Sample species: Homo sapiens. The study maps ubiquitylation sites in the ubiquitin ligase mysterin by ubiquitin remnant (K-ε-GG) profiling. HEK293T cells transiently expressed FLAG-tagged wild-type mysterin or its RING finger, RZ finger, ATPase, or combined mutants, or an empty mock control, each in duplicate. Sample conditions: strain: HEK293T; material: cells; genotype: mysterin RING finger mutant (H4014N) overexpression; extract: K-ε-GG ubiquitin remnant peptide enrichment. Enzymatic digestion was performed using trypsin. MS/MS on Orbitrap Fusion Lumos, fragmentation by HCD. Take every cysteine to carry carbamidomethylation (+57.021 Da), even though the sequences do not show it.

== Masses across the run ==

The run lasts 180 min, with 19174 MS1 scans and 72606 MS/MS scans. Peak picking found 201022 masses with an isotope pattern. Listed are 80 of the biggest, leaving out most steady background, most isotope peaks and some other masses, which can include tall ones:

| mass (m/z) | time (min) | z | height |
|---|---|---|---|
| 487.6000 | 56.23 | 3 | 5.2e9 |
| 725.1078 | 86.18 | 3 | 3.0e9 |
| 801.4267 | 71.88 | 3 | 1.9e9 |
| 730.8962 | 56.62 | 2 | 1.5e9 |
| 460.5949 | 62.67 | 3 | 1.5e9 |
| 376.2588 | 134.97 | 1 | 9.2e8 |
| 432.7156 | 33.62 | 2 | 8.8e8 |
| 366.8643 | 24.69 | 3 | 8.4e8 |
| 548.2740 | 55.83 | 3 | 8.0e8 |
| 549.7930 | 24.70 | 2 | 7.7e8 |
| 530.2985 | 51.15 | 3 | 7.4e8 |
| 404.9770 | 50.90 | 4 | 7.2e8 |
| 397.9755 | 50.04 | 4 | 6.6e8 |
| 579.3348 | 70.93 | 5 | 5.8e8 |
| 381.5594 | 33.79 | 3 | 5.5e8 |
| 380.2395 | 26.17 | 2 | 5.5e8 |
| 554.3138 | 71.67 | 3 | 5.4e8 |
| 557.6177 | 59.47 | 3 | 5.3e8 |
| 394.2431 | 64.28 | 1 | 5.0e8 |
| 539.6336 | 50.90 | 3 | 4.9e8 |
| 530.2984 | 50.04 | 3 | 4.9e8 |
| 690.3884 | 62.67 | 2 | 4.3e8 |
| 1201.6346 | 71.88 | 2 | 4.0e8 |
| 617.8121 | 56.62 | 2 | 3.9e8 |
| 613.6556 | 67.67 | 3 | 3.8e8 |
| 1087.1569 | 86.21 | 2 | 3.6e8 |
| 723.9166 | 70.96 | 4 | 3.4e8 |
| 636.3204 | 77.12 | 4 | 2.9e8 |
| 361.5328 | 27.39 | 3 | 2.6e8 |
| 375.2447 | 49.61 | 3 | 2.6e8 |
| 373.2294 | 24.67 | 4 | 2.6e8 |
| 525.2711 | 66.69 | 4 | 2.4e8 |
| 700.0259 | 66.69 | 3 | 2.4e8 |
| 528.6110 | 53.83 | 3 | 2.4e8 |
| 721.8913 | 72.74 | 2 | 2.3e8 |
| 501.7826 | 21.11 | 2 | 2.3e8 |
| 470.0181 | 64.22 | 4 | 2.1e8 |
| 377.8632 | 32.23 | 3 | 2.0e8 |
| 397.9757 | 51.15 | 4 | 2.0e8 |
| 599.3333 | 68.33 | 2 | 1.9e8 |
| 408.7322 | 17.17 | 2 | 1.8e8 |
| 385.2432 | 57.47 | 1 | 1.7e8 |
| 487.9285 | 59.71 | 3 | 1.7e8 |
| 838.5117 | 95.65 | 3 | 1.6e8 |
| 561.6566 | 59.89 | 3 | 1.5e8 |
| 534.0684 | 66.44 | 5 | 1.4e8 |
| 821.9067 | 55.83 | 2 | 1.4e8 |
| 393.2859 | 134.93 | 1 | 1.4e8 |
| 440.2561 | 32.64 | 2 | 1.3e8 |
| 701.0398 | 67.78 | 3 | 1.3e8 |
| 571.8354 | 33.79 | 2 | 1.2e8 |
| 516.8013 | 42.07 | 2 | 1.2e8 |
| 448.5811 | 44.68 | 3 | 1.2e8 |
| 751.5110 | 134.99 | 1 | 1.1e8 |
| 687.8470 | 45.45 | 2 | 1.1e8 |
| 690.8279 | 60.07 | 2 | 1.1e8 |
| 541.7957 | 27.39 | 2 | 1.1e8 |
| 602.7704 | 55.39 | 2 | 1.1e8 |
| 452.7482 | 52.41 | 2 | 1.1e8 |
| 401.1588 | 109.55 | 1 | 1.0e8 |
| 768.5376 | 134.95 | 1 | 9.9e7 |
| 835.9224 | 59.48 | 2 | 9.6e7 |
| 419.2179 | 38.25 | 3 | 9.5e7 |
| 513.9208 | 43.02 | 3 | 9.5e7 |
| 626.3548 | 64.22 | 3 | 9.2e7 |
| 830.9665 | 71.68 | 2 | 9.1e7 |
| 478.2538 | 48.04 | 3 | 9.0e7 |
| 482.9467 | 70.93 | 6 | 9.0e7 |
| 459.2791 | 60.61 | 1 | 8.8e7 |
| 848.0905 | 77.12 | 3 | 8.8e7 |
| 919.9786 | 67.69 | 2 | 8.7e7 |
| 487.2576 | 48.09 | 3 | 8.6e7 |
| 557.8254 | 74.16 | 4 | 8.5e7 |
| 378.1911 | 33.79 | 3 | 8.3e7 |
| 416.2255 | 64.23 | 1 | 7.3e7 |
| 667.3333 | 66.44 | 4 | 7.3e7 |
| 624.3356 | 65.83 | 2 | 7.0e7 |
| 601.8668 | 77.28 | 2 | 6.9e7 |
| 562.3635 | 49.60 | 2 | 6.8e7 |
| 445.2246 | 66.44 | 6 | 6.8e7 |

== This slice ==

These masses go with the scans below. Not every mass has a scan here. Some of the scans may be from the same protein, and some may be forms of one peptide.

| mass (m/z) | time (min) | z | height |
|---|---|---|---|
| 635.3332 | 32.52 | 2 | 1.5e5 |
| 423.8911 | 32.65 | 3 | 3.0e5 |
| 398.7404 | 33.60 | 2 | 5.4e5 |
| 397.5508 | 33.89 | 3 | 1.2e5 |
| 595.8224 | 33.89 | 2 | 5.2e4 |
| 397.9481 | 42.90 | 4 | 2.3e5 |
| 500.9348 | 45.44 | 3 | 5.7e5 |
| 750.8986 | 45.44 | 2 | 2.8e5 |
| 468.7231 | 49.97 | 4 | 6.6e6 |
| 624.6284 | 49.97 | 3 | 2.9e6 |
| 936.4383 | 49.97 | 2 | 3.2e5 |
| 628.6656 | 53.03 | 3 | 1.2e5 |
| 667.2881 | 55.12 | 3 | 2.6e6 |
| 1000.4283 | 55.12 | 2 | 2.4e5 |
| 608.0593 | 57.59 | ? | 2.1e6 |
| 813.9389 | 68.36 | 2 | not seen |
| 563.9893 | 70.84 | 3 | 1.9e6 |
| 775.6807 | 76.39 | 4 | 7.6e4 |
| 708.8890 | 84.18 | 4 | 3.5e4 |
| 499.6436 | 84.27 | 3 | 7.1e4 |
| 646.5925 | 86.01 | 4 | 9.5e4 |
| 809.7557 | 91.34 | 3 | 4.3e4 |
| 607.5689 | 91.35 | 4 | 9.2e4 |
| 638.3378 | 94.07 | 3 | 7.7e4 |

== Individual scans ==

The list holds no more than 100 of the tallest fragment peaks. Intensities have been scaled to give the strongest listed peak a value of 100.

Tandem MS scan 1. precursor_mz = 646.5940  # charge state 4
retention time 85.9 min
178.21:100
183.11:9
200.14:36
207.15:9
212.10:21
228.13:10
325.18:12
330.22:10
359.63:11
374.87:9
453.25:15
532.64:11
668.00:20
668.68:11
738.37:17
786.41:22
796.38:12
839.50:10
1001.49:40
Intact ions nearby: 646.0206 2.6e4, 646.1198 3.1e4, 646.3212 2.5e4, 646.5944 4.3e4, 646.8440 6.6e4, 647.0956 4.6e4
Assigned peaks: 1001.49: y17 2+, 200.14: a2, 212.10: internal PGG, 668.00: y17 3+, 738.37: y11 2+, 228.13: b2
Candidate: NLILKPGGSLDGMDMLHNFLK(+114.04)R
Assignment confidence: 0.60
Runners-up: n/a
From: Neurolysin, mitochondrial (NLN, Q9BYT8), if the peptide is right

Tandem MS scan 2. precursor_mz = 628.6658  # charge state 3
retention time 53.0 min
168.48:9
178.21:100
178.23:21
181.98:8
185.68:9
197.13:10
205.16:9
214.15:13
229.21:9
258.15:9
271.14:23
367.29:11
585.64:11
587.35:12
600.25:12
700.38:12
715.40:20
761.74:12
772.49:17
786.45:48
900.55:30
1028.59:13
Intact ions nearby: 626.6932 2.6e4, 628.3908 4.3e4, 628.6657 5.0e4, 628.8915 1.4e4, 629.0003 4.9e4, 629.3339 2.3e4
Assigned peaks: 786.45: y7, 271.14: internal AQA, 715.40: y6, 214.15: a2, 1028.59: y8, 587.35: y5, 258.15: y2-NH3
Candidate: QLQEEDLK(+114.04)AQAQLQK
Assignment confidence: 0.90
Runners-up: n/a
From: Coiled-coil domain-containing protein 50 (CCDC50, Q8IVM0)

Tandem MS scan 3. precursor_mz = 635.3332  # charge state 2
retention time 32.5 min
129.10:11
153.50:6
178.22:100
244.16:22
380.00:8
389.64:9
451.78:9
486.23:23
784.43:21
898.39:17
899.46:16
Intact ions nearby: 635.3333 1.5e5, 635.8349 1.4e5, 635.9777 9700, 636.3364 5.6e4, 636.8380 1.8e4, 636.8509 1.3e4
Assigned peaks: 486.23: b3, 244.16: y2, 784.43: y6, 899.46: y7, 129.10: y1-H2O
Candidate: K(+114.04)QDPEWKPK
Assignment confidence: 0.99
Runners-up: n/a
From: Coiled-coil domain-containing protein 50 (CCDC50, Q8IVM0)

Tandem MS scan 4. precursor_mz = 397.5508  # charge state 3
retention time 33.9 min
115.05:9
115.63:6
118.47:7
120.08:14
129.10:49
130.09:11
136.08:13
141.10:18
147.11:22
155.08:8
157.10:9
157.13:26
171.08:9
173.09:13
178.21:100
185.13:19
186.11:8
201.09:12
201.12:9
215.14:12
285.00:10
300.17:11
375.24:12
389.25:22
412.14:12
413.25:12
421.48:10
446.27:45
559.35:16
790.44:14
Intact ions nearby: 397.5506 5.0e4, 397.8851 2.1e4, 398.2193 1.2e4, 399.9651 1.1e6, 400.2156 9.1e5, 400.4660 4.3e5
Assigned peaks: 129.10: y1-H2O, 446.27: y3, 157.13: a2, 147.11: y1, 389.25: y2, 185.13: b2, 559.35: y4, 790.44: y7, 413.25: internal LGK(+114.04), 130.09: y1-NH3
Candidate: LAESGSSLGK(+114.04)K
Assignment confidence: 0.99
Runners-up: n/a
From: FAD synthase (FLAD1, Q8NFF5)

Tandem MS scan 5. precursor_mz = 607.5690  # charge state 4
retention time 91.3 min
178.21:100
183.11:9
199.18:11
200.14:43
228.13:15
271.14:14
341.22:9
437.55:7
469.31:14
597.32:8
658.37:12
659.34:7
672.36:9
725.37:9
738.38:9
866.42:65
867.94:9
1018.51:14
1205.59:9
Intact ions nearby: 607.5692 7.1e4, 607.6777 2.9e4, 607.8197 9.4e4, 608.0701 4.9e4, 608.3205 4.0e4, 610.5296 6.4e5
Assigned peaks: 866.42: y16 2+, 200.14: a2, 228.13: b2, 469.31: internal ILK(+114.04), 658.37: y5, 341.22: b3, 1205.59: y10
Candidate: NLILK(+114.04)PGGSLDGMDMLHNFLK
Assignment confidence: 0.90
Runners-up: n/a
From: Neurolysin, mitochondrial (NLN, Q9BYT8)

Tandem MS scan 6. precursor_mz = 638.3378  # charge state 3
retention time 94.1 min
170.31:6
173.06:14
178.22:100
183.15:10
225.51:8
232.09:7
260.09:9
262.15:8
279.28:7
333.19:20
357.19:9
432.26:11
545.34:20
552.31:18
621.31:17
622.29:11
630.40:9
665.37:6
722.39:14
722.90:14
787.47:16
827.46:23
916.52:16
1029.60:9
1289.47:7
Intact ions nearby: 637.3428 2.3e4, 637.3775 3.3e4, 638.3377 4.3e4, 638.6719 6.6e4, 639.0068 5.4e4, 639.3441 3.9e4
Assigned peaks: 827.46: y14 2+, 545.34: y5, 333.19: y3, 787.47: y6, 916.52: y7, 173.06: b2, 722.90: y12 2+ 13C, 722.39: y12 2+, 432.26: y4, 1029.60: y8, 260.09: b3, 262.15: y2, 232.09: a3
Candidate: DGSPIADDLLEK(+114.04)LVASR
Assignment confidence: 0.99
Runners-up: n/a
From: Neurolysin, mitochondrial (NLN, Q9BYT8)

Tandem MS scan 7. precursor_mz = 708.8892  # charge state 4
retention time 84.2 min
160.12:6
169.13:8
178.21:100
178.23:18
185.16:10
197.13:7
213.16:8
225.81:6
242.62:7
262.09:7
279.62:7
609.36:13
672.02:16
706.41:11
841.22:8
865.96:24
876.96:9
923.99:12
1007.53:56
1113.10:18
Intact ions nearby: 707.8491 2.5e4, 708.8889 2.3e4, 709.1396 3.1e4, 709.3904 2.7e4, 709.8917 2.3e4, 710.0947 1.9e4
Assigned peaks: 1007.53: y16 2+, 865.96: y13 2+, 672.02: y16 3+, 609.36: b6, 706.41: b7, 185.16: a2, 213.16: b2
Candidate: VLAEPVPLPADPMELK(+114.04)NLEYRPVK
Assignment confidence: 0.50
Runners-up: VLAEPVPLPADPMELKNLEYRPVK(+114.04) (confidence 0.10)
From: Surfeit locus protein 1 (SURF1, Q15526), if the peptide is right

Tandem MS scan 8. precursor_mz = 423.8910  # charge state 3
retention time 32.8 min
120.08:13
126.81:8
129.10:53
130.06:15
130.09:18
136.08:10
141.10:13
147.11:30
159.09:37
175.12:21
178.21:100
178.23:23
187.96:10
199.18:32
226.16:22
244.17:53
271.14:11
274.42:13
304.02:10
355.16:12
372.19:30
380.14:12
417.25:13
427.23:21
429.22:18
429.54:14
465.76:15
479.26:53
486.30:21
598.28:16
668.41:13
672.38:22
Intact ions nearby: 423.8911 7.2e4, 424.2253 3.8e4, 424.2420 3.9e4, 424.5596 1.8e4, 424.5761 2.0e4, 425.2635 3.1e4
Assigned peaks: 244.17: y2, 129.10: y1-H2O, 159.09: immonium W, 147.11: y1, 372.19: b3, 226.16: y2-H2O, 672.38: y4, 486.30: y3, 130.09: y1-NH3, 598.28: b5, 120.08: b2-H2O 2+, 355.16: b3-NH3
Candidate: KQDPEWK(+114.04)PK
Assignment confidence: 0.99
Runners-up: n/a
From: Coiled-coil domain-containing protein 50 (CCDC50, Q8IVM0)

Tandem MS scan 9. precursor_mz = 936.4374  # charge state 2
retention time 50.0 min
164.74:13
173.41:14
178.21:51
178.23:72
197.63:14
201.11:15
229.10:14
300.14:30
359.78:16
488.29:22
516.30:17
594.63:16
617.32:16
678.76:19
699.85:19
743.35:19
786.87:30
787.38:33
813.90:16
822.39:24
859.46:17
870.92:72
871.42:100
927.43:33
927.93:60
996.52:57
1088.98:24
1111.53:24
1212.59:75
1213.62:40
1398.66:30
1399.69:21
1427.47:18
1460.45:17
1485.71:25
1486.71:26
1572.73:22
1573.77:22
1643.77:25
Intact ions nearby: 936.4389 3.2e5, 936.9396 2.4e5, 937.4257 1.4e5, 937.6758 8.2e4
Assigned peaks: 871.42: y14 2+ 13C, 1212.59: y9, 870.92: y14 2+, 927.93: precursor-NH3 2+, 996.52: y7, 787.38: y12 2+ 13C, 927.43: precursor-H2O 2+, 300.14: b3, 786.87: y12 2+, 1398.66: y10, 1486.71: y11 13C, 1643.77: y13, 1485.71: y11, 1111.53: y8, 822.39: y13 2+, 1572.73: y12, 488.29: y4, 743.35: y11 2+, 699.85: y10 2+, 859.46: y6, 617.32: y5, 201.11: a2, 229.10: b2
Candidate: MPASSWTDHK(+114.04)EALER
Assignment confidence: 0.99
Runners-up: n/a
From: Cortexin-1 (CTXN1, P60606)

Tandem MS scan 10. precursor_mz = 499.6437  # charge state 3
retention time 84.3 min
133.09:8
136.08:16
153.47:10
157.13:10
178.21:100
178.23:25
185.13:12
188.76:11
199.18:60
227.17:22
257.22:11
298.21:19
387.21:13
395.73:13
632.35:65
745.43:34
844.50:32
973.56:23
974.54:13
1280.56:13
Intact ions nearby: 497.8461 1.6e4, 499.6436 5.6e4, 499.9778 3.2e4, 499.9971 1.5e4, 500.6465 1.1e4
Assigned peaks: 632.35: y4, 199.18: a2, 745.43: y5, 844.50: y6, 973.56: y7, 227.17: b2, 298.21: b3, 185.13: internal IA, 157.13: internal IA-CO
Candidate: LIALLEVLSQK(+114.04)R
Assignment confidence: 0.99
Runners-up: n/a
From: Filamin-B (FLNB, O75369) (or a close relative)

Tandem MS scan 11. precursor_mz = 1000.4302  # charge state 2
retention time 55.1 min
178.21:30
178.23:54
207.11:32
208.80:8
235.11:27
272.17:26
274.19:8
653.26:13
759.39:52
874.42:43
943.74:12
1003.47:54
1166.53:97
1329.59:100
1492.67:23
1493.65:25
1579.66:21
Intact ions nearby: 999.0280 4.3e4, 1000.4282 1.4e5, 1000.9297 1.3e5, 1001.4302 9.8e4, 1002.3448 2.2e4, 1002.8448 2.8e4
Assigned peaks: 1329.59: y10, 1166.53: y9, 1003.47: y8, 759.39: y6, 874.42: y7, 207.11: a2, 235.11: b2, 272.17: y2, 1492.67: y11, 653.26: b6-H2O
Candidate: AYADSYYYEDGGMK(+114.04)PR
Assignment confidence: 0.99
Runners-up: n/a
From: Coiled-coil domain-containing protein 50 (CCDC50, Q8IVM0)

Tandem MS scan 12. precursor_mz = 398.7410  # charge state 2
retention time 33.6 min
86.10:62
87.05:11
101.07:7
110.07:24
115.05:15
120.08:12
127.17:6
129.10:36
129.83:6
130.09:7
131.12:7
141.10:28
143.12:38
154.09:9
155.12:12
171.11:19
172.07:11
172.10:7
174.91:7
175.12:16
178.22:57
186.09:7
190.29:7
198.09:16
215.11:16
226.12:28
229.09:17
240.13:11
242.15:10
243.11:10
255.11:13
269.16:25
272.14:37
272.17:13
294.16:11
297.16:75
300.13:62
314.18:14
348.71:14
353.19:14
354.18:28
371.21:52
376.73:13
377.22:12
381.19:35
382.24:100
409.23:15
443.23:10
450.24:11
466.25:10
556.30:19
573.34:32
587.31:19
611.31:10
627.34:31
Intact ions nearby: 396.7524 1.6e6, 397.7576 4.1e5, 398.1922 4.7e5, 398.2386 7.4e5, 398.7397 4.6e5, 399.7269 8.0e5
Assigned peaks: no ion series assigned
Candidate: unidentified

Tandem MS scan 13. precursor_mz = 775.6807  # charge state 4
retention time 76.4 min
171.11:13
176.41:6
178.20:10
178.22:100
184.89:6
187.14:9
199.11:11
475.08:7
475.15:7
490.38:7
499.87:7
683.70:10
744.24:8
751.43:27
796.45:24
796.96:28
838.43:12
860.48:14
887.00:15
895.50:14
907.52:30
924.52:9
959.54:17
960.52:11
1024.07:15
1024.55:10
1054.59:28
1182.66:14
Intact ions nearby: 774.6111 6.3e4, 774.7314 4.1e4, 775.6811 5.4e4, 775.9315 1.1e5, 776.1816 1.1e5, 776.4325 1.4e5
Assigned peaks: 907.52: y8, 796.96: b14 2+ 13C, 1054.59: y9, 751.43: y6, 796.45: b14 2+, 959.54: b17 2+, 895.50: b16 2+, 1182.66: y10, 171.11: a2, 199.11: b2
Candidate: TPPPTK(+114.04)TPPPRPPLPTQQFGVSLQYLK
Assignment confidence: 0.90
Runners-up: n/a
From: Rho GTPase-activating protein 8 (ARHGAP8, P85298)

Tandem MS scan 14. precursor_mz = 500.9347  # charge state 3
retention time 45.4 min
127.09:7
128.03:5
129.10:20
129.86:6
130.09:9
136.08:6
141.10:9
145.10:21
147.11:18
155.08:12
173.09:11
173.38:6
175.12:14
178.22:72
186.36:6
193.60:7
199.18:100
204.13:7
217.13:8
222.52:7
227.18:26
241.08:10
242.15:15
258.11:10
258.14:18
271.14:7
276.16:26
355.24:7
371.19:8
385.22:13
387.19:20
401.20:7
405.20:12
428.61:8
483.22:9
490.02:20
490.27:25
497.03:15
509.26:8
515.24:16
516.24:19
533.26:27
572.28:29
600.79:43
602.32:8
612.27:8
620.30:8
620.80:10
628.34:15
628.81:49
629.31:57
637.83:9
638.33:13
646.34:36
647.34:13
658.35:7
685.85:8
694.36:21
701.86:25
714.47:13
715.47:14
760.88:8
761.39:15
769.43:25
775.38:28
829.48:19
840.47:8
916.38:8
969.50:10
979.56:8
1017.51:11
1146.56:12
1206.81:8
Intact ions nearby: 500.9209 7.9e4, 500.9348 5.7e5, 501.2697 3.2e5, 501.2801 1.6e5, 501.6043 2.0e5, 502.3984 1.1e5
Assigned peaks: 199.18: a2, 629.31: y5-NH3, 628.81: y9-H2O 2+, 646.34: y5, 775.38: y6, 533.26: y4, 227.18: b2, 276.16: y2, 694.36: y10 2+, 387.19: y3-H2O, 129.10: y1-H2O, 516.24: y4-NH3, 147.11: y1, 258.14: y2-H2O, 515.24: y4-H2O, 628.34: y5-H2O, 242.15: internal LQ, 638.33: y9 2+ 13C, 405.20: y3, 1146.56: y8, 1017.51: y7, 258.11: internal QE, 130.09: y1-NH3, 637.83: y9 2+, 685.85: y10-NH3 2+, 371.19: internal LQE, 509.26: y7 2+, 355.24: b3
Candidate: LLQEK(+114.04)ELQEEK
Assignment confidence: 0.99
Runners-up: n/a
From: Coiled-coil domain-containing protein 50 (CCDC50, Q8IVM0)

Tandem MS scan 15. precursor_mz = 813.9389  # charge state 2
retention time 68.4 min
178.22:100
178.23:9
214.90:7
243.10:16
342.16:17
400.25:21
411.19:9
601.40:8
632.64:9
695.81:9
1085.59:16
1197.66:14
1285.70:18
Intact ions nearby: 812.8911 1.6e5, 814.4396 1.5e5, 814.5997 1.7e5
Assigned peaks: 400.25: y4, 1285.70: y11, 342.16: b3, 243.10: b2, 1085.59: y9, 411.19: b4-H2O
Candidate: (+42.01)-AEVSIDQSK(+114.04)LPGVK
Assignment confidence: 0.90
Runners-up: n/a
From: Coiled-coil domain-containing protein 50 (CCDC50, Q8IVM0)

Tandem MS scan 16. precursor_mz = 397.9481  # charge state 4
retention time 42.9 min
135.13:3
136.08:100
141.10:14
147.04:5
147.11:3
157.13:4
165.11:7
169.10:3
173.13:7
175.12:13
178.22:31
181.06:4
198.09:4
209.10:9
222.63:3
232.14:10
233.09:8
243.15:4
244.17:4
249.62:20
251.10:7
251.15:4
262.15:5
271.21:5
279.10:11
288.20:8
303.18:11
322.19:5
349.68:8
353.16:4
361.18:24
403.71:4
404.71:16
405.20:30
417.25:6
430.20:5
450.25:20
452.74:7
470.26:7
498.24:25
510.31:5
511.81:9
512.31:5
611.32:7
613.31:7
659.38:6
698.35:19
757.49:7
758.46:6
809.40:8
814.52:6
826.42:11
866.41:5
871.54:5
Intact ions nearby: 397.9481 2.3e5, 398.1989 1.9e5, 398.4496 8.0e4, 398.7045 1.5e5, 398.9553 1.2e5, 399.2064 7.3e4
Assigned peaks: 136.08: immonium Y, 405.20: y7-NH3 2+, 498.24: y4, 361.18: y3, 249.62: y4 2+, 698.35: y6, 404.71: y7-H2O 2+, 175.12: y1, 279.10: b2, 826.42: y7, 232.14: y2, 809.40: y7-NH3, 349.68: y6 2+, 611.32: y5, 251.10: a2, 470.26: y8 2+, 251.15: internal LH
Candidate: YDEK(+114.04)LQSLHEGR
Assignment confidence: 0.99
Runners-up: n/a
From: Rho GTPase-activating protein 8 (ARHGAP8, P85298)

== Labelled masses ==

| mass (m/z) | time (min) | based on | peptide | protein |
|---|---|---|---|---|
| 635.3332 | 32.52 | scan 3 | K(+114.04)QDPEWKPK | CCDC50 |
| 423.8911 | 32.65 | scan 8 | KQDPEWK(+114.04)PK | CCDC50 |
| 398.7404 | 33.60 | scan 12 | no label | - |
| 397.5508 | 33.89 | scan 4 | LAESGSSLGK(+114.04)K | FLAD1 |
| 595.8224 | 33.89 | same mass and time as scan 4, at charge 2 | LAESGSSLGK(+114.04)K | FLAD1 |
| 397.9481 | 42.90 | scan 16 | YDEK(+114.04)LQSLHEGR | ARHGAP8 |
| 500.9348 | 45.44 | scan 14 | LLQEK(+114.04)ELQEEK | CCDC50 |
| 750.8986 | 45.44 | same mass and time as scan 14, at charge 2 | LLQEK(+114.04)ELQEEK | CCDC50 |
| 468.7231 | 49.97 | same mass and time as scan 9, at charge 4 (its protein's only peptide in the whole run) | MPASSWTDHK(+114.04)EALER | CTXN1 (rests on one peptide) |
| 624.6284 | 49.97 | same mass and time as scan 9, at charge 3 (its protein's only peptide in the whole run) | MPASSWTDHK(+114.04)EALER | CTXN1 (rests on one peptide) |
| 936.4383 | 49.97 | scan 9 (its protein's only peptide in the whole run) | MPASSWTDHK(+114.04)EALER | CTXN1 (rests on one peptide) |
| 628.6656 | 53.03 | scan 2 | QLQEEDLK(+114.04)AQAQLQK | CCDC50 |
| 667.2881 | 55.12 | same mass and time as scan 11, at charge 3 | AYADSYYYEDGGMK(+114.04)PR | CCDC50 |
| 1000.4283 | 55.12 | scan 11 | AYADSYYYEDGGMK(+114.04)PR | CCDC50 |
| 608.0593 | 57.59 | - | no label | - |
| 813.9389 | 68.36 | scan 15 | (+42.01)-AEVSIDQSK(+114.04)LPGVK | CCDC50 |
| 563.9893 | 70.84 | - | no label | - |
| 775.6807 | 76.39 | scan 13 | TPPPTK(+114.04)TPPPRPPLPTQQFGVSLQYLK | ARHGAP8 |
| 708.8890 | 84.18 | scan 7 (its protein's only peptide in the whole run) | VLAEPVPLPADPMELK(+114.04)NLEYRPVK (uncertain) | SURF1, if the peptide is right (rests on one peptide) |
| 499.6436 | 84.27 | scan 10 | LIALLEVLSQK(+114.04)R | FLNB (or a close relative) |
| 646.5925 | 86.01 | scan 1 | NLILKPGGSLDGMDMLHNFLK(+114.04)R (uncertain) | NLN, if the peptide is right |
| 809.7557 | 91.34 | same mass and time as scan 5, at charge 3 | NLILK(+114.04)PGGSLDGMDMLHNFLK | NLN |
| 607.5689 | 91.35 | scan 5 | NLILK(+114.04)PGGSLDGMDMLHNFLK | NLN |
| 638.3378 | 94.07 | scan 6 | DGSPIADDLLEK(+114.04)LVASR | NLN |

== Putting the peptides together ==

- Scans 2, 3, 8, 11, 14 and 15: 5 peptides of Coiled-coil domain-containing protein 50 (CCDC50, Q8IVM0). These scans cover residues 2-15, 61-75, 115-125, 139-154 and 232-240 of its 306 residues.
- Scans 5 and 6: 2 peptides of Neurolysin, mitochondrial (NLN, Q9BYT8). These scans cover residues 551-567 and 667-687 of its 704 residues. Scan 1 may belong here too.
- Scans 13 and 16: 2 peptides of Rho GTPase-activating protein 8 (ARHGAP8, P85298). These scans cover residues 194-232 of its 464 residues.